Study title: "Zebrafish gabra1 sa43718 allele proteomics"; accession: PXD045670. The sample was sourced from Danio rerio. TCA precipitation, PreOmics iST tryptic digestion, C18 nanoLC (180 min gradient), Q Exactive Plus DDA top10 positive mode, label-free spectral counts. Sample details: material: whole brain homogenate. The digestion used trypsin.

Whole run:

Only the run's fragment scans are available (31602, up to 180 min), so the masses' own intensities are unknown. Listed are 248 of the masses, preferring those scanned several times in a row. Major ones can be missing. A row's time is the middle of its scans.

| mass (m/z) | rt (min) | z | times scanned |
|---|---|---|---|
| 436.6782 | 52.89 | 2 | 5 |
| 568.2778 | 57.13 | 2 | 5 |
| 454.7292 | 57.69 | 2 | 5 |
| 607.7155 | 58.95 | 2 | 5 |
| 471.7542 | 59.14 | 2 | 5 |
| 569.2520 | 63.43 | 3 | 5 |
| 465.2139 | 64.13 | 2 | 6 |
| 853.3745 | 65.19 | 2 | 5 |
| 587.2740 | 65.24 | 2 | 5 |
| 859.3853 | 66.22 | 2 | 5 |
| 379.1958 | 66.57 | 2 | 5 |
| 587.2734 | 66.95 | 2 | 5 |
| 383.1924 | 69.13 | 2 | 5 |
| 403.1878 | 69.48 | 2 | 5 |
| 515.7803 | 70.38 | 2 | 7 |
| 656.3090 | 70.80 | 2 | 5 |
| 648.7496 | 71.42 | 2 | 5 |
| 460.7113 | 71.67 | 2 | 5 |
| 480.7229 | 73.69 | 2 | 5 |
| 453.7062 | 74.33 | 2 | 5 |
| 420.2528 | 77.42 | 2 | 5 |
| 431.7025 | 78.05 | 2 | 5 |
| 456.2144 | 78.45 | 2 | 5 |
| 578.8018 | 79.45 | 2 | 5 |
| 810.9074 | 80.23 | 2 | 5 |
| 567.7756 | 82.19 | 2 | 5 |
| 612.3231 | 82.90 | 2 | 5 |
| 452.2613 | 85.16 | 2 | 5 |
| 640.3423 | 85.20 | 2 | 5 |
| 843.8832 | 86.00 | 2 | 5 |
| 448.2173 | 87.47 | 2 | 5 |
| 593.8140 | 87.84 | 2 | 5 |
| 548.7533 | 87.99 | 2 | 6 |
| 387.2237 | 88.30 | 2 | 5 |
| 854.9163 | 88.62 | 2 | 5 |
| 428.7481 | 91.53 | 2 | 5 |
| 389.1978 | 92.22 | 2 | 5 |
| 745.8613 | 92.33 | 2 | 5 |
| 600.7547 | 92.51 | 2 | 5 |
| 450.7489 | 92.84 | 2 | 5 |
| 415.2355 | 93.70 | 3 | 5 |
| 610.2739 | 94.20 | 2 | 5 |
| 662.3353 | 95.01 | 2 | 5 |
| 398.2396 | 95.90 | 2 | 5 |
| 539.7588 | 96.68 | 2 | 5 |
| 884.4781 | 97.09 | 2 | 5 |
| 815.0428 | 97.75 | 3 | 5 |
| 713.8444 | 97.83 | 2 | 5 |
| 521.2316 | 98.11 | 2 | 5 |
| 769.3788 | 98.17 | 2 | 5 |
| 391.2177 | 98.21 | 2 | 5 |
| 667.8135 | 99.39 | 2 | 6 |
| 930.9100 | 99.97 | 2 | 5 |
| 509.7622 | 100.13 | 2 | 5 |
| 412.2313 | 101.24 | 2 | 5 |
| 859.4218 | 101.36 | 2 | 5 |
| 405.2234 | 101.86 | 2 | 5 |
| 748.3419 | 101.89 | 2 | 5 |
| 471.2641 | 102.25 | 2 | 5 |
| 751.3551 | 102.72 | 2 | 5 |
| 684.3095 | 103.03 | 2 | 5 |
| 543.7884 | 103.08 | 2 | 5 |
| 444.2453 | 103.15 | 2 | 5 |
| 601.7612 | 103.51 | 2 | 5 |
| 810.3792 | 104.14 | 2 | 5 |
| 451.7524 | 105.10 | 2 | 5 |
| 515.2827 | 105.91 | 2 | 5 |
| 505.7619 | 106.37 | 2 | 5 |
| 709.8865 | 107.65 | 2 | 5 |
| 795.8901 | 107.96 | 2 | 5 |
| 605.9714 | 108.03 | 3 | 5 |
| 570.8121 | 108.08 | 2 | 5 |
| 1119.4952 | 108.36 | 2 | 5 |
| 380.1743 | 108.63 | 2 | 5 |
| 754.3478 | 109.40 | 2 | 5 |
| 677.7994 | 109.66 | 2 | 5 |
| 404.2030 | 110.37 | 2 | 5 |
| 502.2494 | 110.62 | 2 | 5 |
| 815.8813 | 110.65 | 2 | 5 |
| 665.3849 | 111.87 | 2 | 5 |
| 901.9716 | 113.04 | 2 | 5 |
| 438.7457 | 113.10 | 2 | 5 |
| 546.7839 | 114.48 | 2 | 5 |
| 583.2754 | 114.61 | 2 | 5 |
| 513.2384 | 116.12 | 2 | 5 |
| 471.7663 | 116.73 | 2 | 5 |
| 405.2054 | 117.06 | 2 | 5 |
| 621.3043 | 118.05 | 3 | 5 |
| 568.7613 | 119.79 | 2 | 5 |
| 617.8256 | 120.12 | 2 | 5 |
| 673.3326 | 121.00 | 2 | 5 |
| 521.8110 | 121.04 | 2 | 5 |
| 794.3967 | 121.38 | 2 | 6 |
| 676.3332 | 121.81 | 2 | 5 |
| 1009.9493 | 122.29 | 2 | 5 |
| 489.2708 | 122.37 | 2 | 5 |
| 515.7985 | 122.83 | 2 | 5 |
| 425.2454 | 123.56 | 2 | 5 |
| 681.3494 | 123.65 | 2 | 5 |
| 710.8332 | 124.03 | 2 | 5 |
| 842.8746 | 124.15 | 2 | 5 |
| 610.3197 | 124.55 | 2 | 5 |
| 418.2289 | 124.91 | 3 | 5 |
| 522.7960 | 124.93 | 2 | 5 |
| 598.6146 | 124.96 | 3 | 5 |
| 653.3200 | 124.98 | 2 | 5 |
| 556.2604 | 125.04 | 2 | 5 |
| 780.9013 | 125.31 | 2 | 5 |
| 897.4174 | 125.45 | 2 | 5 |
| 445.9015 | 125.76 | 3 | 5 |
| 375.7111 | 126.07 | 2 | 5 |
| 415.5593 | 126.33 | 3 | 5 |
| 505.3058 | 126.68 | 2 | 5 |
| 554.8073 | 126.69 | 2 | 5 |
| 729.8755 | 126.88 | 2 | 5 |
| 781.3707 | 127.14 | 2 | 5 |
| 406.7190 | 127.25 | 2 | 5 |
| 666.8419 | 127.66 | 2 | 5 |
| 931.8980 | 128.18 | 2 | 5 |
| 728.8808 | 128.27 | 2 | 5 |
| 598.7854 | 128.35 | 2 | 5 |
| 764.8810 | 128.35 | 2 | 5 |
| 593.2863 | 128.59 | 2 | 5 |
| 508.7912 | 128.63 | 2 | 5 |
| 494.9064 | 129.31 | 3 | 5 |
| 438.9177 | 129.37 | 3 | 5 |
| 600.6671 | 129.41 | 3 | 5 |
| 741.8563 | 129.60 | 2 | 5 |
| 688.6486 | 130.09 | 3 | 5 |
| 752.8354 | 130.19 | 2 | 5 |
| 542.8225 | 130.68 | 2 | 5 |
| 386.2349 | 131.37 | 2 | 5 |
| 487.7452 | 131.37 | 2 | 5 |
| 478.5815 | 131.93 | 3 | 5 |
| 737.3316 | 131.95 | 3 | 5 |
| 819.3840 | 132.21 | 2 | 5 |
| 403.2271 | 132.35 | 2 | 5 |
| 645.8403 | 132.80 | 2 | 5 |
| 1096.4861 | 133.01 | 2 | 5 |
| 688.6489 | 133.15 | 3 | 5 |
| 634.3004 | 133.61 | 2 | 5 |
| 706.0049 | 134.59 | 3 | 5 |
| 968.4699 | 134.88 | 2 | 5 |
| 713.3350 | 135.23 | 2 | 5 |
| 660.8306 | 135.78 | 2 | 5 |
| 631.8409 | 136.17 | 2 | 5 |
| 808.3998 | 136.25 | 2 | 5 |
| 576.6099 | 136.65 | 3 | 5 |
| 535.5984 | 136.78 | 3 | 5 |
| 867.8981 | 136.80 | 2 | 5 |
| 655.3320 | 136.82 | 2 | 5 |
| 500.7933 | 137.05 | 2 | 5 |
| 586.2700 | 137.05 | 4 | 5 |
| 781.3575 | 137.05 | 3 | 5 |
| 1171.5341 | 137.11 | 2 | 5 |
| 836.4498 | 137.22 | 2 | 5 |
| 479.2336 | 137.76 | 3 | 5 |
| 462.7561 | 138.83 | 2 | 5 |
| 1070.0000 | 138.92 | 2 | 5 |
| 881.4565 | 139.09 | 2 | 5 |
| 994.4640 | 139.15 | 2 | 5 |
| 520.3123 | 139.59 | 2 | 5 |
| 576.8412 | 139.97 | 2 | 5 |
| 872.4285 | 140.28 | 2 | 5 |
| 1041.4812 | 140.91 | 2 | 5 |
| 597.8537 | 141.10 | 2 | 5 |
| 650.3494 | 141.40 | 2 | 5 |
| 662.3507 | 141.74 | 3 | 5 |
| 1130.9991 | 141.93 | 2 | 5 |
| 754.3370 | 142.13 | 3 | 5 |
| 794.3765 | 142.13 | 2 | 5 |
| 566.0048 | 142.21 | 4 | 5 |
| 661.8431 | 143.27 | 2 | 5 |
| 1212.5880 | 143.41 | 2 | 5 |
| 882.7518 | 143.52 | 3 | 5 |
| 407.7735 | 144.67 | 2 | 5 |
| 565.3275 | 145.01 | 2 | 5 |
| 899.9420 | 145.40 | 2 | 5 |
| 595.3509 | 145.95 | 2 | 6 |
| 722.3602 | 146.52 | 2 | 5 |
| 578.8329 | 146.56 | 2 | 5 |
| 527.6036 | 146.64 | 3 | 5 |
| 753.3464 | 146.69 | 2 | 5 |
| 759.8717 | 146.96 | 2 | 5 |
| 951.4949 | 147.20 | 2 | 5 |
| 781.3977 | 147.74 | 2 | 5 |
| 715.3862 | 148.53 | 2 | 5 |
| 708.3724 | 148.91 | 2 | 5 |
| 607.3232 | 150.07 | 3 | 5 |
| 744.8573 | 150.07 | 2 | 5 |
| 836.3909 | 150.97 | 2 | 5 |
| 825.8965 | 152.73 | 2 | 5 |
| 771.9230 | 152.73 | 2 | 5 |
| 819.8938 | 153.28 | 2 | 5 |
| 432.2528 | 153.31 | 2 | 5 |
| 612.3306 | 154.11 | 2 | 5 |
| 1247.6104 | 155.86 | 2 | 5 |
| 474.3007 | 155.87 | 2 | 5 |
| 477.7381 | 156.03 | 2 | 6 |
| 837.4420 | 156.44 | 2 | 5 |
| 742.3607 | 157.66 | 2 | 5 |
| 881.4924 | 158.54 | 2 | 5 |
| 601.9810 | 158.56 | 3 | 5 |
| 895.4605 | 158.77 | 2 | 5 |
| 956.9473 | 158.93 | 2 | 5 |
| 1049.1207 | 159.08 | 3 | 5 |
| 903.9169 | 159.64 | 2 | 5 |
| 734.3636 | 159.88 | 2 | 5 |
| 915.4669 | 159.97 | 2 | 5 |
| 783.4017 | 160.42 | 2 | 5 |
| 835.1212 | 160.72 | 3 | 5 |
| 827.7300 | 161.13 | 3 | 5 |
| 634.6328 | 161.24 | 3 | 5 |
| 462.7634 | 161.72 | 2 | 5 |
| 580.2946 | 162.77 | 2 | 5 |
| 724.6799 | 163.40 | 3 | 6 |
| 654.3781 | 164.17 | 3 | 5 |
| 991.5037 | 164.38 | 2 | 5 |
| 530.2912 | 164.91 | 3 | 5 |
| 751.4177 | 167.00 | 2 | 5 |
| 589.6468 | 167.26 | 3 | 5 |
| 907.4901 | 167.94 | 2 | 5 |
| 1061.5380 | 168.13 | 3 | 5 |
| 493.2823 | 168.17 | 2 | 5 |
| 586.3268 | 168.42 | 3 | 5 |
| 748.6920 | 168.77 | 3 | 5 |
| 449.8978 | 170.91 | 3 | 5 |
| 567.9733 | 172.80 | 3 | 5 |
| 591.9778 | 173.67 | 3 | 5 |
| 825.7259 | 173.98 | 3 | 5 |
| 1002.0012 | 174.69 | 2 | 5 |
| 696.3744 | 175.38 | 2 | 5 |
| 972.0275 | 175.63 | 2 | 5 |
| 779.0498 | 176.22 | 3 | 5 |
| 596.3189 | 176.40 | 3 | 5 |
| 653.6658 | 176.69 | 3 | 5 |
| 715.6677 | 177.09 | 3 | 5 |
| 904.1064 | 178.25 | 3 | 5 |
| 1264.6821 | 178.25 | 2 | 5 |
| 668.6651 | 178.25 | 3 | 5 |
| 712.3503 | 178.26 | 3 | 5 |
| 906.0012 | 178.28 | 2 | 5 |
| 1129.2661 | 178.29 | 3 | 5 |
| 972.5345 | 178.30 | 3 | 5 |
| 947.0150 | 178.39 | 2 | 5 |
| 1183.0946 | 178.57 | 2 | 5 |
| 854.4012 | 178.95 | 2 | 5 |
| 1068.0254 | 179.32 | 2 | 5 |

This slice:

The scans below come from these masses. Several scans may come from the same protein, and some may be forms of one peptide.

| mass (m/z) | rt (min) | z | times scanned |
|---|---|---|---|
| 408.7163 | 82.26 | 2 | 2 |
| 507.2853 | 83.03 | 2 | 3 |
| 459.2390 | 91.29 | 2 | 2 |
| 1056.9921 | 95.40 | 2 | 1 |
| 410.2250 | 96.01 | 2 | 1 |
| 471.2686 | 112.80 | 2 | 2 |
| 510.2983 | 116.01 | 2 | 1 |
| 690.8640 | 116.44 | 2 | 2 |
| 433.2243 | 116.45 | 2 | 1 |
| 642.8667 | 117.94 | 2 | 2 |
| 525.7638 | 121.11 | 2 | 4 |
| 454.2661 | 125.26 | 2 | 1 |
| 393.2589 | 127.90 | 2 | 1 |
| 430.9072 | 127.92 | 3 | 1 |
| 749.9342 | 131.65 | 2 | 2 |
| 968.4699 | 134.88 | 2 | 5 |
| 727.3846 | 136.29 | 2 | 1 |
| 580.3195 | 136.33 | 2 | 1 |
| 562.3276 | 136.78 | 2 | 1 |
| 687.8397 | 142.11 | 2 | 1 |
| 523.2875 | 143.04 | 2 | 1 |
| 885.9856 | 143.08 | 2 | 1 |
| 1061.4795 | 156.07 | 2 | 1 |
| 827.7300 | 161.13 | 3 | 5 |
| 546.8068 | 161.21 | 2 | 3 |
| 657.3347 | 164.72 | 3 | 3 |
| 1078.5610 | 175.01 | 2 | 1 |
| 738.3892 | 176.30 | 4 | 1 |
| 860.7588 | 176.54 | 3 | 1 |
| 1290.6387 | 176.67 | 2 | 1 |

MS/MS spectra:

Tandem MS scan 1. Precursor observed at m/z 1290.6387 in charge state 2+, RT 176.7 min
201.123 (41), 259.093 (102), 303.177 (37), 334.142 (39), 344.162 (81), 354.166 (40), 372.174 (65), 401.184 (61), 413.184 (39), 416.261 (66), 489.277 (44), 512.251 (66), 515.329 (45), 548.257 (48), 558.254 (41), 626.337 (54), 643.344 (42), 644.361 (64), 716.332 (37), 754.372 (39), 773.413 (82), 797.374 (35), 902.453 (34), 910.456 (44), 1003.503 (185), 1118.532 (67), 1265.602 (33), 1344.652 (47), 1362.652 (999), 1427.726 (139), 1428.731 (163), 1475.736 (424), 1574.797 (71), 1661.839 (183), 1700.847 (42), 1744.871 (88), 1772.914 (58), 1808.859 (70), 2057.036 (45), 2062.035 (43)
Proposed peptide: EEIFGPVM(ox)SVLPFDTEEEVLQR [very likely, 90%]
Source protein: 4-trimethylaminobutyraldehyde dehydrogenase A (aldh9a1a, Q7ZVB2)
Ions assigned: 1362.652 (y11), 1475.736 (y12), 1003.503 (y8), 1661.839 (y14), 259.093 (b2), 1744.871 (y15-CH4SO), 773.413 (y6), 344.162 (internal-PVM(ox)), 1574.797 (y13), 1808.859 (y15), 1118.532 (y9), 416.261 (y3), 372.174 (b3), 644.361 (y5), 401.184 (internal-GPVM(ox)), 1344.652 (y11-H2O), 515.329 (y4), 2062.035 (y18), 643.344 (internal-PVM(ox)SVL), 558.254 (b5-H2O), 354.166 (b3-H2O), 334.142 (internal-VM(ox)S), 754.372 (b7-H2O), 303.177 (y2), 902.453 (y7), 1265.602 (y10)

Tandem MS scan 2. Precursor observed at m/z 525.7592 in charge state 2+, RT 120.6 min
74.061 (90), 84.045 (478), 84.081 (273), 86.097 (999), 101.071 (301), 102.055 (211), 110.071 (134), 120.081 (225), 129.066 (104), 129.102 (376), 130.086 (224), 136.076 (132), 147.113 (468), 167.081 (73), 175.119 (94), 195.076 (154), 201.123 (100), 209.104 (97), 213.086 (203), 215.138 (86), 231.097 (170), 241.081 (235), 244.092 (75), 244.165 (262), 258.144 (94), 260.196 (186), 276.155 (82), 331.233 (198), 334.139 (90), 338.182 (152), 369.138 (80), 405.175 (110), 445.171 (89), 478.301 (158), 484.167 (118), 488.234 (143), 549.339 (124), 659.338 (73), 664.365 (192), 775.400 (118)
Proposed peptide: EEQDAFAIK [near certain, 99%]
Source protein: Acetyl-CoA acetyltransferase, mitochondrial (acat1, Q6AZA0)
Ions assigned: 86.097 (imm(L/I)), 84.045 (imm(E-H2O)), 147.113 (y1), 129.102 (y1-H2O), 101.071 (imm(Q)), 84.081 (imm(K-NH3)), 241.081 (b2-H2O), 120.081 (imm(F)), 130.086 (y1-NH3), 102.055 (a1), 331.233 (y3), 664.365 (y6), 260.196 (y2), 231.097 (a2), 478.301 (y4), 549.339 (y5), 775.400 (y7-NH3), 484.167 (b4-H2O), 405.175 (internal-DAFA), 334.139 (internal-DAF), 369.138 (b3-H2O), 244.092 (internal-QD)

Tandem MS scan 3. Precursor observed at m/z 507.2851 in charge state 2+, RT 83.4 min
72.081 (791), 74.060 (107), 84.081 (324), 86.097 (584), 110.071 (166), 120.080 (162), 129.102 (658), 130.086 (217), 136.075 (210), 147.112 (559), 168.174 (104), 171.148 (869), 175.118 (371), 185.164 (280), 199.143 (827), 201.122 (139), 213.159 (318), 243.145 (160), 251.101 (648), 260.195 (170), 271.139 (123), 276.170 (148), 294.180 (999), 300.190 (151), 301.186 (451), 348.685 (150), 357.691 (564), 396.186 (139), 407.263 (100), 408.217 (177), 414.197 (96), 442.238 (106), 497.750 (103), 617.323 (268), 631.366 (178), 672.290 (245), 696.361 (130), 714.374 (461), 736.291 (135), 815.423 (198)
Proposed peptide: VVTPGTGTPGK [near certain, 99%]
Source protein: Host cell factor 1 (hcfc1b, A0A8M9PQY4)
Ions assigned: 171.148 (a2), 199.143 (b2), 72.081 (imm(V)), 129.102 (y1-H2O), 357.691 (y8++), 147.112 (y1), 714.374 (y8), 301.186 (y3), 84.081 (imm(K-NH3)), 617.323 (y7), 130.086 (y1-NH3), 815.423 (y9), 408.217 (y9++), 300.190 (b3), 348.685 (y8-H2O++), 201.122 (internal-VT), 696.361 (y8-H2O), 74.060 (imm(T)), 414.197 (internal-PGTGT)

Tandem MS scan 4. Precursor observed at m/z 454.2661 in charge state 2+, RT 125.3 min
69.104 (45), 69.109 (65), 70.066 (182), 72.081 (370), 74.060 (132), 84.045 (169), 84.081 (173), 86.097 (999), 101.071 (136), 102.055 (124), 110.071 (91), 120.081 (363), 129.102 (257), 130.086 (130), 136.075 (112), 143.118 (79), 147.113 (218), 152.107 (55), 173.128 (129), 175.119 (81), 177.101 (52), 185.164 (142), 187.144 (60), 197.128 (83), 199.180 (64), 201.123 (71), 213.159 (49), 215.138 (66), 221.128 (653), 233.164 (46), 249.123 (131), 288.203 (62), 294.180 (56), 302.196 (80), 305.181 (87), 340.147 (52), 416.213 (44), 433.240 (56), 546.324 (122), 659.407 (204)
Proposed peptide: TFLLQSAK [very likely, 90%]
Source protein: Ubiquitin carboxyl-terminal hydrolase (uchl3, Q504C0)
Ions assigned: 86.097 (imm(L/I)), 221.128 (a2), 120.081 (imm(F)), 129.102 (y1-H2O), 147.113 (y1), 659.407 (y6), 84.081 (imm(K-NH3)), 84.045 (imm(Q-NH3)), 101.071 (imm(Q)), 74.060 (a1), 249.123 (b2), 130.086 (y1-NH3), 546.324 (y5), 305.181 (y3), 201.123 (y2-NH3), 433.240 (y4), 416.213 (y4-NH3)

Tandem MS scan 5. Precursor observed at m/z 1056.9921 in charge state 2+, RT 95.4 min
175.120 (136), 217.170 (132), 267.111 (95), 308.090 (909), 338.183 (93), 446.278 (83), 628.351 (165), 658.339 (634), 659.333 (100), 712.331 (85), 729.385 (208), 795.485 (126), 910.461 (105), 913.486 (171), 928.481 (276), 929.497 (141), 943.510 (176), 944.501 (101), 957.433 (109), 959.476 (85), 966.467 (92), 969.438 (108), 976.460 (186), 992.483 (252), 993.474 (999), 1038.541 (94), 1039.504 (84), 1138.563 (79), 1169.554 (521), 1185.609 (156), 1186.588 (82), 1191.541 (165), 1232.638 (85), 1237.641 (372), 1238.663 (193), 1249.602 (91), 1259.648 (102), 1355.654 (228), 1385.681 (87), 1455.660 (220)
Proposed peptide: VTHESSAQEGQTEAPGLDEK [very likely, 90%]
Source protein: Ubiquitin carboxyl-terminal hydrolase (uchl3, Q504C0)
Ions assigned: 658.339 (y6), 1455.660 (b14), 729.385 (y7), 969.438 (b9), 338.183 (b3), 712.331 (b7), 959.476 (y9)

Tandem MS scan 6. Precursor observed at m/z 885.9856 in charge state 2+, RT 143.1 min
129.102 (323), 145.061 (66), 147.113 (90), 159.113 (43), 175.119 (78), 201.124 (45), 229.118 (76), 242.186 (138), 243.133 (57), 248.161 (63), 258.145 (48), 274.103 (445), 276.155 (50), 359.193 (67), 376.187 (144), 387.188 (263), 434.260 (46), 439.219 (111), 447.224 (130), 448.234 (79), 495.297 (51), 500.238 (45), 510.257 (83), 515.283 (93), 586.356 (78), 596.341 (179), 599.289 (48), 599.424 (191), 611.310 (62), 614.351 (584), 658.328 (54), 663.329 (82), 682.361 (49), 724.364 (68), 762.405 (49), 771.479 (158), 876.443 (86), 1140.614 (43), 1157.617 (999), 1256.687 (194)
Proposed peptide: SGELKVPAINVNDSVTK [near certain, 99%]
Source protein: adenosylhomocysteinase (ahcy, Q803T5)
Ions assigned: 1157.617 (y11), 614.351 (b6), 274.103 (b3), 129.102 (y1-H2O), 387.188 (b4), 1256.687 (y12), 596.341 (b6-H2O), 242.186 (internal-LK), 515.283 (b5), 147.113 (y1), 876.443 (y8), 663.329 (y6), 586.356 (a6), 359.193 (a4), 145.061 (b2), 248.161 (y2), 243.133 (internal-EL), 762.405 (y7), 434.260 (y4), 201.124 (internal-VT)

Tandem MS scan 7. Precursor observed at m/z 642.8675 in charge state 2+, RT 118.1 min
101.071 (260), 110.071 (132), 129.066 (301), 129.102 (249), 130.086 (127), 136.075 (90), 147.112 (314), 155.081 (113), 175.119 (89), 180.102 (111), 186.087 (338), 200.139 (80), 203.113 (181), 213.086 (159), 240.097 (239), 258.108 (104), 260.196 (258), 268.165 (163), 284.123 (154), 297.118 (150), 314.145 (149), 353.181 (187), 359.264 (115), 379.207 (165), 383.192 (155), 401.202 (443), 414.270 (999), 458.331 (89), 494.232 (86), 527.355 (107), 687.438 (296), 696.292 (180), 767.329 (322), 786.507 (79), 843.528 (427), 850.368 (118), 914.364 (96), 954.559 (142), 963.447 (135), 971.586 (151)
Proposed peptide: GAGQQGVTQVVLK [near certain, 99%]
Source protein: Host cell factor 1 (hcfc1b, A0A8M9PQY4)
Ions assigned: 843.528 (y8), 186.087 (b3), 147.112 (y1), 129.066 (b2), 687.438 (y6), 101.071 (a2), 260.196 (y2), 129.102 (y1-H2O), 971.586 (y9), 297.118 (b4-NH3), 314.145 (b4), 954.559 (y9-NH3), 130.086 (y1-NH3), 359.264 (y3), 458.331 (y4), 786.507 (y7)

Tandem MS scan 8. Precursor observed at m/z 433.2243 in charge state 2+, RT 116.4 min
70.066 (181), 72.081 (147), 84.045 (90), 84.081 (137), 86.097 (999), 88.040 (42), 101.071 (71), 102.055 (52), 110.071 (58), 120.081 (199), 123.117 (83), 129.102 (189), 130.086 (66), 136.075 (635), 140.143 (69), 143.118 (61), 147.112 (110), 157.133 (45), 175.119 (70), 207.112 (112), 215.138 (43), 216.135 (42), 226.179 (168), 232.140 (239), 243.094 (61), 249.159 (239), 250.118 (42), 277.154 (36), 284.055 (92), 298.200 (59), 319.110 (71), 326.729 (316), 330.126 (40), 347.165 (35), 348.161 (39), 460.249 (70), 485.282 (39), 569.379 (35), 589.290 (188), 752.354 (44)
Proposed peptide: LYELDGR [near certain, 99%]
Source protein: Ubiquitin carboxyl-terminal hydrolase (uchl3, Q504C0)
Ions assigned: 86.097 (imm(L/I)), 136.075 (imm(Y)), 249.159 (a2), 232.140 (y2), 589.290 (y5), 84.045 (imm(E-H2O)), 175.119 (y1), 460.249 (y4), 102.055 (imm(E)), 752.354 (y6), 88.040 (imm(D)), 277.154 (b2), 347.165 (y3)

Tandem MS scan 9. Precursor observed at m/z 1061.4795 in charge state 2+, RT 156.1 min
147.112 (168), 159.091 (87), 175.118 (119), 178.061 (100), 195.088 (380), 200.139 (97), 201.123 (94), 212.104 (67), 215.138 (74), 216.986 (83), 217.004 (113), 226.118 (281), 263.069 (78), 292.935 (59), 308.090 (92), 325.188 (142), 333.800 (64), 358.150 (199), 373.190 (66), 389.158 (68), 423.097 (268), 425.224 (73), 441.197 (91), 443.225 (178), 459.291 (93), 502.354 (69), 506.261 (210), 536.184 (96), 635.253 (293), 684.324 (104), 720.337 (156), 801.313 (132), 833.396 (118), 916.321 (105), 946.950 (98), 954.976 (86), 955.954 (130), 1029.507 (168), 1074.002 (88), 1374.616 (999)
Proposed peptide: VLC(cam)DM(ox)IPC(cam)GEEEVDQAIK [very likely, 90%]
Source protein: 4-trimethylaminobutyraldehyde dehydrogenase A (aldh9a1a, Q7ZVB2)
Ions assigned: 1374.616 (y12), 635.253 (b5), 423.097 (internal-C(cam)DM(ox)), 147.112 (y1), 536.184 (internal-LC(cam)DM(ox)), 459.291 (y4), 373.190 (b3)

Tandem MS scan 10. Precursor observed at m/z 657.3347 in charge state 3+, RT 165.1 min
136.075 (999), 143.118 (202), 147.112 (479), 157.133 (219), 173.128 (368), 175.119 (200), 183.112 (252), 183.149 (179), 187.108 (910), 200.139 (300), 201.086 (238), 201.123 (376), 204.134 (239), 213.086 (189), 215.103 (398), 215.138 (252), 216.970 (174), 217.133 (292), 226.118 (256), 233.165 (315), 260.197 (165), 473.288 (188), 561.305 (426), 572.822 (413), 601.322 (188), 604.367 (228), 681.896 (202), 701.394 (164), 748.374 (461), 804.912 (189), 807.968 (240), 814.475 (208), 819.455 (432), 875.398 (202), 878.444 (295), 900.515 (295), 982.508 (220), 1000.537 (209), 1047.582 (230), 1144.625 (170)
Proposed peptide: SPITM(ox)GGSGALYSQLSSLGK [likely, 80%]
Source protein: Host cell factor 1 (hcfc1b, A0A8M9PQY4), if the peptide is right
Ions assigned: 136.075 (imm(Y)), 187.108 (y2-NH3), 147.112 (y1), 819.455 (y8), 204.134 (y2), 604.367 (y6), 982.508 (y9), 875.398 (b10)

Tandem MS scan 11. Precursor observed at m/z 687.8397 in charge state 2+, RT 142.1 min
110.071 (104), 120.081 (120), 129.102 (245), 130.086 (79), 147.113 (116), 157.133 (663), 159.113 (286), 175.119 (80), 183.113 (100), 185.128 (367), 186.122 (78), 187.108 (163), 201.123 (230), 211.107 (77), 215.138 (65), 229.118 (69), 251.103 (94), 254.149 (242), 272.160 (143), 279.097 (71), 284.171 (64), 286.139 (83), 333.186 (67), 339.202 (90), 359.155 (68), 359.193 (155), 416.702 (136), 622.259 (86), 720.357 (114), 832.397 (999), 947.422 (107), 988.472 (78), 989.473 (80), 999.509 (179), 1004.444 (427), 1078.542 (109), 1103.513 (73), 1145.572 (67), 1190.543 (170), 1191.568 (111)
Proposed peptide: AISVGDPLC(cam)EGTR [near certain, 99%]
Source protein: 4-trimethylaminobutyraldehyde dehydrogenase A (aldh9a1a, Q7ZVB2)
Ions assigned: 832.397 (y7), 157.133 (a2), 1004.444 (y9), 185.128 (b2), 159.113 (internal-SV-CO), 254.149 (b3-H2O), 201.123 (internal-IS), 1190.543 (y11), 187.108 (internal-SV), 272.160 (b3), 416.702 (y7++), 947.422 (y8), 183.113 (internal-IS-H2O), 622.259 (y5), 175.119 (y1), 1103.513 (y10), 359.155 (internal-SVGD), 333.186 (y3)

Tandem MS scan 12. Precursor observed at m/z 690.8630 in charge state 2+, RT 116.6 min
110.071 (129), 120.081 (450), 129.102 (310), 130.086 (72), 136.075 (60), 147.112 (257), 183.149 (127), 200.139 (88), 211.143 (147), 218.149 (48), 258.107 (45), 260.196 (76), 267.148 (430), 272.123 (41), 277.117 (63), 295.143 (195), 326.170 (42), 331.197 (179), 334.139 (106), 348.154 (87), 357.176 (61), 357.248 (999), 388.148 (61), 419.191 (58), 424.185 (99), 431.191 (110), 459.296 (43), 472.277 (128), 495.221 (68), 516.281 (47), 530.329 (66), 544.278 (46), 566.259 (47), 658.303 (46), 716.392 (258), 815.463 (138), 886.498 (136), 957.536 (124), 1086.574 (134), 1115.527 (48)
Proposed peptide: FFEAAVGEAKPSK [near certain, 99%]
Source protein: NADH dehydrogenase [ubiquinone] 1 alpha subcomplex subunit 9, mitochondrial (ndufa9a, A8E515)
Ions assigned: 120.081 (imm(F)), 267.148 (a2), 129.102 (y1-H2O), 716.392 (y7), 147.112 (y1), 295.143 (b2), 331.197 (y3), 815.463 (y8), 886.498 (y9), 1086.574 (y11), 957.536 (y10), 424.185 (b3), 200.139 (internal-AK), 348.154 (internal-FEA), 130.086 (y1-NH3), 495.221 (b4), 530.329 (y5), 277.117 (internal-FE), 357.176 (internal-AVGE), 419.191 (internal-FEAA), 566.259 (b5), 258.107 (internal-GEA), 459.296 (y4), 272.123 (internal-EAA)

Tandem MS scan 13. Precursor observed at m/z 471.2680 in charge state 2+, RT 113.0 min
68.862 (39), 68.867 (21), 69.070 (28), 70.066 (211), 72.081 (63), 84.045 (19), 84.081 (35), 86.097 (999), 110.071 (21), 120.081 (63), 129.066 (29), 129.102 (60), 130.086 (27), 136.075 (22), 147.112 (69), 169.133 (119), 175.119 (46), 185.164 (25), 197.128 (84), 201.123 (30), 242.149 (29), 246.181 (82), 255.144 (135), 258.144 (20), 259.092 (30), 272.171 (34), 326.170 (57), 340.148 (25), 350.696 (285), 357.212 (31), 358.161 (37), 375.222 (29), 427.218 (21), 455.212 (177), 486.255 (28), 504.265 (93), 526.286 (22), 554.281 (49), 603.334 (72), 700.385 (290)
Proposed peptide: AGIPVEEVK [near certain, 99%]
Source protein: Acetyl-CoA acetyltransferase, mitochondrial (acat1, Q6AZA0)
Ions assigned: 86.097 (imm(L/I)), 700.385 (y6), 350.696 (y6++), 70.066 (imm(P)), 455.212 (internal-PVEE), 169.133 (internal-PV-CO), 504.265 (y4), 197.128 (internal-PV), 246.181 (y2), 603.334 (y5), 147.112 (y1), 72.081 (imm(V)), 129.102 (y1-H2O), 326.170 (internal-PVE), 554.281 (internal-PVEEV), 358.161 (internal-VEE), 84.081 (imm(K-NH3)), 357.212 (y3-H2O), 259.092 (internal-EE), 242.149 (b3), 375.222 (y3), 129.066 (b2), 486.255 (y4-H2O), 130.086 (y1-NH3), 340.148 (internal-VEE-H2O), 84.045 (imm(E-H2O))

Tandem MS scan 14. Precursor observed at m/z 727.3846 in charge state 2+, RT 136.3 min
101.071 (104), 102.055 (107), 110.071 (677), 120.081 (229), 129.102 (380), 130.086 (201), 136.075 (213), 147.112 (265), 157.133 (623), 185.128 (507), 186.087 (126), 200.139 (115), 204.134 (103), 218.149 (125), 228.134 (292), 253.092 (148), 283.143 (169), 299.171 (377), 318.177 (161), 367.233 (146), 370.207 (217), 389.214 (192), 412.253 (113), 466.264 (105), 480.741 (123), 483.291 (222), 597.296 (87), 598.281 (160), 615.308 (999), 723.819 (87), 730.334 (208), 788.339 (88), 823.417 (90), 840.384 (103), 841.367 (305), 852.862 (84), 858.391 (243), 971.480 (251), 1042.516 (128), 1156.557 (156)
Proposed peptide: AIINAIQDPEANGK [near certain, 99%]
Source protein: NADH dehydrogenase [ubiquinone] 1 alpha subcomplex subunit 9, mitochondrial (ndufa9a, A8E515)
Ions assigned: 615.308 (y6), 157.133 (a2), 185.128 (b2), 129.102 (y1-H2O), 299.171 (internal-INA), 841.367 (y8-NH3), 228.134 (internal-IN), 147.112 (y1), 971.480 (y9), 858.391 (y8), 483.291 (b5), 730.334 (y7), 130.086 (y1-NH3), 389.214 (y4), 318.177 (y3), 598.281 (y6-NH3), 1156.557 (y11), 1042.516 (y10), 186.087 (internal-NA), 200.139 (internal-IN-CO), 412.253 (b4), 102.055 (imm(E)), 466.264 (b5-NH3), 101.071 (imm(Q)), 204.134 (y2), 840.384 (y8-H2O), 597.296 (y6-H2O)

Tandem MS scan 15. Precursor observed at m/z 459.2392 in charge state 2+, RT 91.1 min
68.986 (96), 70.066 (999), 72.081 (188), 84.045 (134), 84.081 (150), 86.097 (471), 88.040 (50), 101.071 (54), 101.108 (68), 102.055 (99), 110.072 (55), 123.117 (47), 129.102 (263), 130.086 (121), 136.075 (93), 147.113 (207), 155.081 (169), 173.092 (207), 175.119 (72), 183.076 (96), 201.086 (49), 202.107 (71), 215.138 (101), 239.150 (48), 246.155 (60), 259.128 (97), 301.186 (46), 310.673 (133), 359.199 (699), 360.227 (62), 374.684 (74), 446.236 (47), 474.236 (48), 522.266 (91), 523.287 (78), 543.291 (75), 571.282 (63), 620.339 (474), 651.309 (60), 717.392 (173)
Proposed peptide: EAPPYGGVK [near certain, 99%]
Source protein: Acetyl-CoA acetyltransferase, mitochondrial (acat1, Q6AZA0)
Ions assigned: 70.066 (imm(P)), 359.199 (y7++), 620.339 (y6), 129.102 (y1-H2O), 173.092 (a2), 147.113 (y1), 72.081 (imm(V)), 717.392 (y7), 84.081 (imm(K-NH3)), 84.045 (imm(E-H2O)), 310.673 (y6++), 130.086 (y1-NH3), 102.055 (a1), 183.076 (b2-H2O), 136.075 (imm(Y)), 523.287 (y5), 101.108 (imm(K)), 571.282 (internal-PPYGGV), 360.227 (y4), 201.086 (b2), 474.236 (internal-PYGGV)

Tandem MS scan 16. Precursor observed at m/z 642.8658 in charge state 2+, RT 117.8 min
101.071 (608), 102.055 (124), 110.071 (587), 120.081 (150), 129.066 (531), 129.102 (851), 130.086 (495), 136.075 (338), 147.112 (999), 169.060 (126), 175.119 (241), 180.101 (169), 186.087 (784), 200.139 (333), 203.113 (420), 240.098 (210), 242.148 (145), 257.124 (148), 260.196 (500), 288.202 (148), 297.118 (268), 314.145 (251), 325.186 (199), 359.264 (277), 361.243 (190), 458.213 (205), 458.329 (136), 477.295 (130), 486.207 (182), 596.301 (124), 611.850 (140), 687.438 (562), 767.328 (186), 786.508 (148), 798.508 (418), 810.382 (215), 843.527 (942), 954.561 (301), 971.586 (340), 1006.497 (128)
The same precursor as scan 7 and at about the same time. Recurring here: that scan's y1, y2, y3, y4, y6, y7, y8 and y9.
Proposed peptide: GAGQQGVTQVVLK [near certain, 99%]
Source protein: Host cell factor 1 (hcfc1b, A0A8M9PQY4)
Ions assigned: 147.112 (y1), 843.527 (y8), 129.102 (y1-H2O), 186.087 (b3), 101.071 (a2), 687.438 (y6), 129.066 (b2), 260.196 (y2), 130.086 (y1-NH3), 971.586 (y9), 954.561 (y9-NH3), 359.264 (y3), 297.118 (b4-NH3), 314.145 (b4), 786.508 (y7), 257.124 (internal-QQ), 458.329 (y4), 477.295 (y9-H2O++)

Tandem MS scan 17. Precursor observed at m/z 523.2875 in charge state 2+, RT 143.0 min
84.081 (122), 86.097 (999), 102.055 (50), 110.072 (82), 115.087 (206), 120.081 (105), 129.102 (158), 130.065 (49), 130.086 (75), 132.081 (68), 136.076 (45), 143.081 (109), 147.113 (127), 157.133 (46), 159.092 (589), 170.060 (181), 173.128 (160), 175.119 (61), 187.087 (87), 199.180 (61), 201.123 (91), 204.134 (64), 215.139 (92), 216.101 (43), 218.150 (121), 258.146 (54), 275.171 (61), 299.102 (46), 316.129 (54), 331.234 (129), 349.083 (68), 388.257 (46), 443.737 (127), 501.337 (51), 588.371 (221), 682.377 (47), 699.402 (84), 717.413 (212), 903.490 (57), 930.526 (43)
Proposed peptide: AAWESGILAK [near certain, 99%]
Source protein: Acetyl-CoA acetyltransferase, mitochondrial (acat1, Q6AZA0)
Ions assigned: 86.097 (imm(L/I)), 159.092 (imm(W)), 588.371 (y6), 717.413 (y7), 115.087 (a2), 129.102 (y1-H2O), 331.234 (y3), 147.113 (y1), 443.737 (y8-NH3++), 84.081 (imm(K-NH3)), 218.150 (y2), 143.081 (b2), 201.123 (y2-NH3), 699.402 (y7-H2O), 130.086 (y1-NH3), 903.490 (y8), 316.129 (internal-WE), 501.337 (y5), 102.055 (imm(E))
Likely co-fragmented peptide: ISGGLEVLAGK, charge 2, m/z 522.31; its peaks: 204.134 (y2), 258.146 (b3), 275.171 (y3), 388.257 (y4), 930.526 (y10)

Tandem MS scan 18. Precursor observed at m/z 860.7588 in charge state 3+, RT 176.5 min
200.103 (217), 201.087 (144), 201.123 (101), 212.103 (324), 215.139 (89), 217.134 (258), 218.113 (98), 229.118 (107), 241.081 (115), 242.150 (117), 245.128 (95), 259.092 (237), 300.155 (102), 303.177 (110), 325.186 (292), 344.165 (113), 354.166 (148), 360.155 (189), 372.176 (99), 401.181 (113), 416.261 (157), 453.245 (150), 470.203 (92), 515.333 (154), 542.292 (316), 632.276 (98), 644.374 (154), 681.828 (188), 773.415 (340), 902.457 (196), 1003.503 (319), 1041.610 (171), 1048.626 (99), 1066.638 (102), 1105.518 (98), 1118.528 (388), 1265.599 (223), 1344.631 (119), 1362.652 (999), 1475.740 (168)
The same neutral mass as scan 1, in a different charge state and at about the same time. The peaks in common include that scan's y5, y6, y7, y8, y9, y10, y11 and y12.
Proposed peptide: EEIFGPVM(ox)SVLPFDTEEEVLQR [near certain, 99%]
Source protein: 4-trimethylaminobutyraldehyde dehydrogenase A (aldh9a1a, Q7ZVB2)
Ions assigned: 1362.652 (y11), 1118.528 (y9), 773.415 (y6), 1003.503 (y8), 217.134 (internal-PF-CO), 259.092 (b2), 1265.599 (y10), 902.457 (y7), 360.155 (internal-PFD), 681.828 (y11++), 1475.740 (y12), 416.261 (y3), 644.374 (y5), 515.333 (y4), 354.166 (b3-H2O), 1344.631 (y11-H2O), 242.150 (internal-LQ), 241.081 (b2-H2O), 344.165 (internal-PVM(ox)), 303.177 (y2), 229.118 (internal-EV), 201.123 (internal-EV-CO), 372.176 (b3), 1105.518 (b10), 245.128 (internal-PF)

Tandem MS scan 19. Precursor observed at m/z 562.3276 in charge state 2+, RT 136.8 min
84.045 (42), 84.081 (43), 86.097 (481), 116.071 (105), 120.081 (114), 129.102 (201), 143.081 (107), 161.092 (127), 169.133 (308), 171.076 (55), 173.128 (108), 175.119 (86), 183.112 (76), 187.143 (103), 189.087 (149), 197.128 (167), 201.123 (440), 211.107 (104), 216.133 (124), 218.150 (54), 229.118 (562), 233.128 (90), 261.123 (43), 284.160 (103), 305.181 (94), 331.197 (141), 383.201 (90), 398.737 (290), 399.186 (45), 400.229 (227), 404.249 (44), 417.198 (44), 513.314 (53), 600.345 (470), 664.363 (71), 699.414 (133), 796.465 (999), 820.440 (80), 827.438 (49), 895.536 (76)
Proposed peptide: EVVPVSIPQR [near certain, 99%]
Source protein: Acetyl-CoA acetyltransferase, mitochondrial (acat1, Q6AZA0)
Ions assigned: 796.465 (y7), 229.118 (b2), 86.097 (imm(L/I)), 600.345 (y5), 201.123 (a2), 169.133 (internal-VP-CO), 398.737 (y7++), 400.229 (y3), 197.128 (internal-VP), 699.414 (y6), 211.107 (b2-H2O), 284.160 (internal-PVS), 383.201 (y3-NH3), 175.119 (y1), 895.536 (y8), 513.314 (y4), 84.045 (imm(E-H2O))

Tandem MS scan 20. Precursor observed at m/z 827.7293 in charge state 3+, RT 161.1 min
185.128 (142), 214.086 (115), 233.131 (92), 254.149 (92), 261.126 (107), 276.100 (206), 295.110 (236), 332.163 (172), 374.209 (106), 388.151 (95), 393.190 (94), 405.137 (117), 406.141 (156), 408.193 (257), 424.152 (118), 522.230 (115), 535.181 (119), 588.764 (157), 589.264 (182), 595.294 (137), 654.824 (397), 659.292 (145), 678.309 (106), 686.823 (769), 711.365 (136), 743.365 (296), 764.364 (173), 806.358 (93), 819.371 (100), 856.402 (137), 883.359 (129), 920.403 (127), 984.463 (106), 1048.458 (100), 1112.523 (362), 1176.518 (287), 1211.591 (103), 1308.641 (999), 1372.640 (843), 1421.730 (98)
Proposed peptide: SMVLDAYSEYVNNFSLAM(ox)GVVR [long shot, 25%]; else ALSKQEM(ox)ANTGRGGGGGGGGGGGNFNR picked at isotope +1 [long shot, 20%]; else SM(ox)VLDAYSEYVNNFSLAMGVVR [long shot, 5%]
Source protein: Rho guanine nucleotide exchange factor 10 (arhgef10, A0A8M3AJ04), if the peptide is right
Ions assigned (first sequence): 743.365 (y13++)

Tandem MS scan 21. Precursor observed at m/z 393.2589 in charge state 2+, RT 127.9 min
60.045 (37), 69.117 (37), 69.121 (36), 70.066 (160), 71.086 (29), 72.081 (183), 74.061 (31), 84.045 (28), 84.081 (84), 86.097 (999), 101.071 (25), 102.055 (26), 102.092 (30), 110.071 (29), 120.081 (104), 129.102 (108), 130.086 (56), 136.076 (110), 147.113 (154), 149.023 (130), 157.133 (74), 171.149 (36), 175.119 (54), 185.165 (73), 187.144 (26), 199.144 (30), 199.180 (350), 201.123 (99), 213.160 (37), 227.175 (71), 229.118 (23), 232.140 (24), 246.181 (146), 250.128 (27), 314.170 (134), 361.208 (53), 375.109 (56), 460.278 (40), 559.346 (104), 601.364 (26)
Proposed peptide: LIVVDVK [near certain, 99%]
Source protein: Epithelial cell adhesion molecule (epcam, A0AC58H463)
Ions assigned: 86.097 (imm(L/I)), 199.180 (a2), 72.081 (imm(V)), 147.113 (y1), 246.181 (y2), 314.170 (internal-VVD), 129.102 (y1-H2O), 559.346 (y5), 84.081 (imm(K-NH3)), 185.165 (internal-IV-CO), 227.175 (b2), 130.086 (y1-NH3), 361.208 (y3), 460.278 (y4), 213.160 (internal-IV), 171.149 (internal-VV-CO), 199.144 (internal-VV)

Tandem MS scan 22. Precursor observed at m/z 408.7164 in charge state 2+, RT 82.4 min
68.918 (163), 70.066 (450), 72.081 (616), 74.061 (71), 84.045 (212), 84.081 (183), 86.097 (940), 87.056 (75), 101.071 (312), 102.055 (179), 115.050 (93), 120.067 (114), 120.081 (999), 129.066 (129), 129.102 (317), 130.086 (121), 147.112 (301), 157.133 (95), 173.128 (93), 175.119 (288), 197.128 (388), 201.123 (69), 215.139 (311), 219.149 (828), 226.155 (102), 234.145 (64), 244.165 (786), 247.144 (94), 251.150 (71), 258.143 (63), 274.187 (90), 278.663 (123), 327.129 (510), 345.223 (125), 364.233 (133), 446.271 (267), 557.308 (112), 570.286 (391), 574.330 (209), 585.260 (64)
Proposed peptide: FVPNDPK [very likely, 95%]
Source protein: 4-trimethylaminobutyraldehyde dehydrogenase A (aldh9a1a, Q7ZVB2)
Ions assigned: 120.081 (imm(F)), 219.149 (a2), 244.165 (y2), 72.081 (imm(V)), 327.129 (internal-PND), 70.066 (imm(P)), 570.286 (y5), 197.128 (internal-VP), 129.102 (y1-H2O), 147.112 (y1), 84.081 (imm(K-NH3)), 130.086 (y1-NH3), 226.155 (y2-H2O), 247.144 (b2), 87.056 (imm(N))

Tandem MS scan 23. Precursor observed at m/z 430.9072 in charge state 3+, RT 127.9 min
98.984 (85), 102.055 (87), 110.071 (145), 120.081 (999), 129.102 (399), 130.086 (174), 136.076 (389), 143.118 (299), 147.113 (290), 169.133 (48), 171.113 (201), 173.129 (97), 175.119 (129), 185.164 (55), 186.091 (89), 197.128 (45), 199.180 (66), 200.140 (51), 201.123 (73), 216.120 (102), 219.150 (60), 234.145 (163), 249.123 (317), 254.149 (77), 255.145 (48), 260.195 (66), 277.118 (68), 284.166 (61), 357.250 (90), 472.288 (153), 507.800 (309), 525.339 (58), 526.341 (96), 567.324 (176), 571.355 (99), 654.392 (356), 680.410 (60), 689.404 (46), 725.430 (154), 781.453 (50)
Proposed peptide: FEPVRVDITSK [very likely, 90%]
Source protein: Endoplasmic reticulum membrane protein complex subunit 7 (emc7, Q5TYV0)
Ions assigned: 120.081 (imm(F)), 129.102 (y1-H2O), 249.123 (a2), 507.800 (y9++), 147.113 (y1), 567.324 (internal-PVRVD), 130.086 (y1-NH3), 234.145 (y2), 102.055 (imm(E)), 277.118 (b2), 680.410 (internal-PVRVDI)

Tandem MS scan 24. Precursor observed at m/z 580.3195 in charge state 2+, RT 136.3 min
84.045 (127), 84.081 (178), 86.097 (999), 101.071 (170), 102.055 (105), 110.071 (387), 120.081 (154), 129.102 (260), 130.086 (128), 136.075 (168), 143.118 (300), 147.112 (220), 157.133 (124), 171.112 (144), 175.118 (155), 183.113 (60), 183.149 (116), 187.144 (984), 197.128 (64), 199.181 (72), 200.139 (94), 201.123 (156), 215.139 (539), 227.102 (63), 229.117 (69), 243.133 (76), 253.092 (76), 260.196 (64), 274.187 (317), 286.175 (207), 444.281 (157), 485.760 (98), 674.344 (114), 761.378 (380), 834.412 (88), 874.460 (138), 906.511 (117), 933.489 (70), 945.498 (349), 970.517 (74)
Proposed peptide: TLATDVMRPR [toss-up, 45%]
Source protein: H(+)/Cl(-) exchange transporter 5 (clcn5b, A0ACD6B6U5), if the peptide is right
Ions assigned: 86.097 (imm(L/I)), 187.144 (a2), 215.139 (b2), 945.498 (y8), 286.175 (b3), 175.118 (y1), 874.460 (y7), 197.128 (b2-H2O)

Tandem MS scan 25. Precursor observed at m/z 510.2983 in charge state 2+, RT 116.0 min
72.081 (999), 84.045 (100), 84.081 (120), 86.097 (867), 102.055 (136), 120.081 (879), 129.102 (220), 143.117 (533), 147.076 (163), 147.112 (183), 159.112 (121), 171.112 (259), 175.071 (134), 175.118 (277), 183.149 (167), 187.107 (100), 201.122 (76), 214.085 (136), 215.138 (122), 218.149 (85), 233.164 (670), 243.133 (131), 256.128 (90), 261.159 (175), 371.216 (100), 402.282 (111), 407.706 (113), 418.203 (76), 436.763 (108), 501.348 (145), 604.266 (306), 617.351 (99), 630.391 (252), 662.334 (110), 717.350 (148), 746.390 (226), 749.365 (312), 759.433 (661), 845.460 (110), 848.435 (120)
Proposed peptide: FLEEVVKR [near certain, 99%]
Source protein: 4-trimethylaminobutyraldehyde dehydrogenase A (aldh9a1a, Q7ZVB2)
Ions assigned: 72.081 (imm(V)), 120.081 (imm(F)), 86.097 (imm(L/I)), 233.164 (a2), 759.433 (y6), 175.118 (y1), 630.391 (y5), 261.159 (b2), 501.348 (y4), 102.055 (imm(E)), 243.133 (internal-LE), 215.138 (internal-LE-CO), 84.081 (imm(K-NH3)), 402.282 (y3), 436.763 (y7++), 84.045 (imm(E-H2O)), 371.216 (y6-H2O++)

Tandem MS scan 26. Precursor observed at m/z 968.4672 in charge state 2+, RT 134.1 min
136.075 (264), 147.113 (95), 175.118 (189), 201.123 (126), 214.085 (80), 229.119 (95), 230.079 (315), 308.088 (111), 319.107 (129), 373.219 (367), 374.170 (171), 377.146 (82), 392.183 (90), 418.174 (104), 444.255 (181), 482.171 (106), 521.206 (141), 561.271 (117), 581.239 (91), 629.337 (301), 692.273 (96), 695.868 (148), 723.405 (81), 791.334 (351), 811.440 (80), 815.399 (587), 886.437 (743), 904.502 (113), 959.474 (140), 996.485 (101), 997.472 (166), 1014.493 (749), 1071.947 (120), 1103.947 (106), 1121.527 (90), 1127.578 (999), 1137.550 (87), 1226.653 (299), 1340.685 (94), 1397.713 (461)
Proposed peptide: EVYM(ox)GNVLQAGEGQAPTR [near certain, 99%]
Source protein: Acetyl-CoA acetyltransferase, mitochondrial (acat1, Q6AZA0)
Ions assigned: 1127.578 (y11), 1014.493 (y10), 886.437 (y9), 815.399 (y8), 1397.713 (y14), 373.219 (y3), 791.334 (b7-H2O), 629.337 (y6), 1226.653 (y12), 136.075 (imm(Y)), 175.118 (y1), 444.255 (y4), 374.170 (b3-H2O), 997.472 (y10-NH3), 521.206 (b4-H2O), 319.107 (internal-M(ox)GN), 201.123 (a2), 482.171 (internal-YM(ox)GN), 418.174 (internal-M(ox)GNV), 996.485 (y10-H2O), 692.273 (b6-H2O), 229.119 (b2), 1340.685 (y13), 392.183 (b3), 1121.527 (b10)

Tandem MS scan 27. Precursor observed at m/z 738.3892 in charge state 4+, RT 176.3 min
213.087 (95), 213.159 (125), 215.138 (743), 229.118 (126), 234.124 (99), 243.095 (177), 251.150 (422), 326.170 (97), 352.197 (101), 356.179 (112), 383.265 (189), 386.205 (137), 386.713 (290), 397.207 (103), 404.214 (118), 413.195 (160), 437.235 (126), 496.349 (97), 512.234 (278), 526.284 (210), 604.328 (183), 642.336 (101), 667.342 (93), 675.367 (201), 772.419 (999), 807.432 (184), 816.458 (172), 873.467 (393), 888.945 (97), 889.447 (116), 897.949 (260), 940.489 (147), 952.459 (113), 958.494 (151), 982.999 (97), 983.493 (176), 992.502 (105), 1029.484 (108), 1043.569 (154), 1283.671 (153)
Proposed peptide: LHTSDLKYPDLPGLEDLGITPASIEQK [near certain, 99%]
Source protein: NADH dehydrogenase [ubiquinone] 1 alpha subcomplex subunit 9, mitochondrial (ndufa9a, A8E515)
Ions assigned: 772.419 (y7), 215.138 (internal-IT), 251.150 (b2), 873.467 (y8), 386.713 (y7++), 512.234 (internal-PGLED), 897.949 (b16++), 675.367 (y6), 604.328 (y5), 983.493 (b18++ M+1), 1043.569 (y10), 1283.671 (b11), 958.494 (b8), 940.489 (b8-H2O), 386.205 (y3-H2O), 437.235 (y8++), 229.118 (internal-DL), 404.214 (y3), 889.447 (b16-H2O++ M+1), 397.207 (internal-PGLE), 642.336 (b11++), 352.197 (b3), 888.945 (b16-H2O++), 982.999 (b18++), 326.170 (internal-PDL), 213.087 (internal-PD), 667.342 (b6)

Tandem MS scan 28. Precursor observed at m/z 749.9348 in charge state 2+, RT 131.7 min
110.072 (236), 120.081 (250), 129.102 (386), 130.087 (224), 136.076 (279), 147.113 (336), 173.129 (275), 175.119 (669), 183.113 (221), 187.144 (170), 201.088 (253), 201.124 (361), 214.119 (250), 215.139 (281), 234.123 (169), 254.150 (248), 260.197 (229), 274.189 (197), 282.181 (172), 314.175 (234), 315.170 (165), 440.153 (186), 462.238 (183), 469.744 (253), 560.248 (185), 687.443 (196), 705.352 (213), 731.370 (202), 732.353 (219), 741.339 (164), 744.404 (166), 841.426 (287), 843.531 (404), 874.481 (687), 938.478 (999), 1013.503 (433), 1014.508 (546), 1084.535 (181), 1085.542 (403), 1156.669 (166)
Against scan 7, this peptide measures about 214.13 Da heavier. Shared peaks include that scan's y1, y2, y6 and y8.
Proposed peptide: LTGAGQQGVTQVVLK [very likely, 90%]
Source protein: Host cell factor 1 (hcfc1b, A0A8M9PQY4)
Ions assigned: 843.531 (y8), 129.102 (y1-H2O), 147.113 (y1), 215.139 (b2), 254.150 (b3-H2O), 260.197 (y2), 130.087 (y1-NH3), 687.443 (y6), 187.144 (a2), 1156.669 (y11)

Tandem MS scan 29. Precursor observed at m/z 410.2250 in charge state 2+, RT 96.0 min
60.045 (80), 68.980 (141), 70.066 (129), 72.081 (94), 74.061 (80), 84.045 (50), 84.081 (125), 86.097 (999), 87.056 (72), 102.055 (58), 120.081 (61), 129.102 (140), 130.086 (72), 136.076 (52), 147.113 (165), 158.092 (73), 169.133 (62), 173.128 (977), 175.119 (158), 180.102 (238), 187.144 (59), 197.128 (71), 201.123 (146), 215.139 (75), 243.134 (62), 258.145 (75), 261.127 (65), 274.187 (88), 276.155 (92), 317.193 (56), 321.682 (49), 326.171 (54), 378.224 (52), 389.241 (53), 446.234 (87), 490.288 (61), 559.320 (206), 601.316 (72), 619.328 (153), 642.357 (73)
Proposed peptide: SLETLEK [very likely, 90%]; else IM(ox)LEAAR [long shot, 5%]
Ions assigned (first sequence): 86.097 (imm(L/I)), 173.128 (a2), 147.113 (y1), 619.328 (y5), 201.123 (b2), 129.102 (y1-H2O), 84.081 (imm(K-NH3)), 276.155 (y2), 60.045 (a1), 74.061 (imm(T)), 215.139 (internal-TL), 258.145 (y2-H2O), 601.316 (y5-H2O), 130.086 (y1-NH3), 197.128 (internal-TL-H2O), 243.134 (internal-LE), 490.288 (y4), 187.144 (internal-TL-CO), 102.055 (imm(E)), 389.241 (y3), 84.045 (imm(E-H2O))

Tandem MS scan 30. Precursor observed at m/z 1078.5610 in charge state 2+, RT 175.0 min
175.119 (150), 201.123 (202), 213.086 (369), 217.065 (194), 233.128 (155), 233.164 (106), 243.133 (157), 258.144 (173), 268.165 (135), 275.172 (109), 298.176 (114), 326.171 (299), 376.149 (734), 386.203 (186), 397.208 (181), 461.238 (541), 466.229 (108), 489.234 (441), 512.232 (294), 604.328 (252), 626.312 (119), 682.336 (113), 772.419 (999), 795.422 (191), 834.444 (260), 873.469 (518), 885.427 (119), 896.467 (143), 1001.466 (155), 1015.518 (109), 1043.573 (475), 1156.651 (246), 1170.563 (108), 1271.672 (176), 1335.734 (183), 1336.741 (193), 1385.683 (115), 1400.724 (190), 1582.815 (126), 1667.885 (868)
Against scan 27, the neutral mass is about 794.42 Da lighter. Recurring here: that scan's y5, y7, y8 and y10.
Proposed peptide: YPDLPGLEDLGITPASIEQK [near certain, 99%]
Source protein: NADH dehydrogenase [ubiquinone] 1 alpha subcomplex subunit 9, mitochondrial (ndufa9a, A8E515)
Ions assigned: 772.419 (y7), 1667.885 (y16), 376.149 (b3), 461.238 (a4), 873.469 (y8), 1043.573 (y10), 489.234 (b4), 213.086 (internal-PD), 326.171 (internal-PDL), 512.232 (internal-PGLED), 834.444 (y16++), 604.328 (y5), 1156.651 (y11), 201.123 (internal-SI), 1400.724 (y13), 386.203 (y3-H2O), 397.208 (internal-PGLE), 1271.672 (y12), 258.144 (y2-NH3), 243.133 (internal-LE), 233.128 (a2), 268.165 (internal-LPG), 885.427 (b8), 626.312 (internal-PASIEQ), 275.172 (y2), 1170.563 (b11)

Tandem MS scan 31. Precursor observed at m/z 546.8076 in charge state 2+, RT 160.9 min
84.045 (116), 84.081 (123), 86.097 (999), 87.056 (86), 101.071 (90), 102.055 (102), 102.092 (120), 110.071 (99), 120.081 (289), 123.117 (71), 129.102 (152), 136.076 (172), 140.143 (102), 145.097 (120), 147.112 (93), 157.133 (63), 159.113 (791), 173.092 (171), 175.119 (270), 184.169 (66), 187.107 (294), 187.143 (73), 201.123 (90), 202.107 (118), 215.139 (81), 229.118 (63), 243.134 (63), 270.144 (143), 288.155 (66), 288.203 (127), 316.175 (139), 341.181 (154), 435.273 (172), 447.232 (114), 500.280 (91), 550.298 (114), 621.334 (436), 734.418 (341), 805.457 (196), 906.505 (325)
Proposed peptide: SVTAIADFIR [near certain, 99%]
Source protein: Endoplasmic reticulum protein 44 (erp44, Q6P3G9)
Ions assigned: 86.097 (imm(L/I)), 159.113 (a2), 621.334 (y5), 734.418 (y6), 906.505 (y8), 187.107 (b2), 120.081 (imm(F)), 175.119 (y1), 805.457 (y7), 435.273 (y3), 173.092 (internal-TA), 341.181 (b4-H2O), 270.144 (b3-H2O), 288.203 (y2), 145.097 (internal-TA-CO), 550.298 (y4), 201.123 (internal-VT), 288.155 (b3)

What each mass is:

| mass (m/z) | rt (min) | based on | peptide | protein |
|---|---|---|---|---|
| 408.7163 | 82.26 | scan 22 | FVPNDPK | aldh9a1a |
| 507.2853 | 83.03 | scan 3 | VVTPGTGTPGK | hcfc1b |
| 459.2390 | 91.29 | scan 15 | EAPPYGGVK | acat1 |
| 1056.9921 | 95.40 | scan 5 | VTHESSAQEGQTEAPGLDEK | uchl3 |
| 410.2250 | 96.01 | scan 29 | SLETLEK | - |
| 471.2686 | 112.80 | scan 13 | AGIPVEEVK | acat1 |
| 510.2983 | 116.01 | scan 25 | FLEEVVKR | aldh9a1a |
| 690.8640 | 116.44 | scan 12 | FFEAAVGEAKPSK | ndufa9a |
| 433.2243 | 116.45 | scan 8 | LYELDGR | uchl3 |
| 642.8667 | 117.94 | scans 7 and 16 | GAGQQGVTQVVLK | hcfc1b |
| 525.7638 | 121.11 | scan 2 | EEQDAFAIK | acat1 |
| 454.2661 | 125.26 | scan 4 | TFLLQSAK | uchl3 |
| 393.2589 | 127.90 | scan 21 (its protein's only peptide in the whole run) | LIVVDVK | epcam (rests on one peptide) |
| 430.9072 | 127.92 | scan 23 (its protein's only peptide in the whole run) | FEPVRVDITSK | emc7 (rests on one peptide) |
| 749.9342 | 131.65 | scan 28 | LTGAGQQGVTQVVLK | hcfc1b |
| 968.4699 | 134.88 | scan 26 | EVYM(ox)GNVLQAGEGQAPTR | acat1 |
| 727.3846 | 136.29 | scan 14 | AIINAIQDPEANGK | ndufa9a |
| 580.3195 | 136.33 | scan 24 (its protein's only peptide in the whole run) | TLATDVMRPR (only a guess) | clcn5b, if the peptide is right (rests on one peptide) |
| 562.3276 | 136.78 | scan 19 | EVVPVSIPQR | acat1 |
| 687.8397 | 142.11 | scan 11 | AISVGDPLC(cam)EGTR | aldh9a1a |
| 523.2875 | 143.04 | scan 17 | AAWESGILAK | acat1 |
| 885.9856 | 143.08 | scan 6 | SGELKVPAINVNDSVTK | ahcy |
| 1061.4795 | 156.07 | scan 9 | VLC(cam)DM(ox)IPC(cam)GEEEVDQAIK | aldh9a1a |
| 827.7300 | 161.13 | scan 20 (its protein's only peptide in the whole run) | SMVLDAYSEYVNNFSLAM(ox)GVVR (only a guess) | arhgef10, if the peptide is right (rests on one peptide) |
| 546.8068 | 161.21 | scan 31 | SVTAIADFIR | erp44 |
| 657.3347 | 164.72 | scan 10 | SPITM(ox)GGSGALYSQLSSLGK (uncertain) | hcfc1b, if the peptide is right |
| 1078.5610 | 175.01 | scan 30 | YPDLPGLEDLGITPASIEQK | ndufa9a |
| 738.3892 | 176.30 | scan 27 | LHTSDLKYPDLPGLEDLGITPASIEQK | ndufa9a |
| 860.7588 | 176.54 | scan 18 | EEIFGPVM(ox)SVLPFDTEEEVLQR | aldh9a1a |
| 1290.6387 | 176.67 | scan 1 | EEIFGPVM(ox)SVLPFDTEEEVLQR | aldh9a1a |

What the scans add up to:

- Scans 1, 9, 11, 18, 22 and 25: 5 peptides of 4-trimethylaminobutyraldehyde dehydrogenase A (aldh9a1a, Q7ZVB2). These scans cover residues 53-70, 318-325, 328-340, 374-380 and 404-425 of its 508 residues.
- Scans 2, 13, 15, 17, 19 and 26: 6 peptides of Acetyl-CoA acetyltransferase, mitochondrial (acat1, Q6AZA0). These scans cover residues 72-98, 159-167, 202-210 and 217-236 of its 420 residues.
- Scans 3, 7, 16 and 28: 3 peptides of Host cell factor 1 (hcfc1b, A0A8M9PQY4). These scans cover residues 780-790 and 798-812 of its 1993 residues. Scan 10 may belong here too.
- Scans 4, 5 and 8: 3 peptides of Ubiquitin carboxyl-terminal hydrolase (uchl3, Q504C0). These scans cover residues 121-128, 146-165 and 180-186 of its 230 residues.
- Scans 12, 14, 27 and 30: 4 peptides of NADH dehydrogenase [ubiquinone] 1 alpha subcomplex subunit 9, mitochondrial (ndufa9a, A8E515). These scans cover residues 251-264, 325-351 and 364-376 of its 380 residues.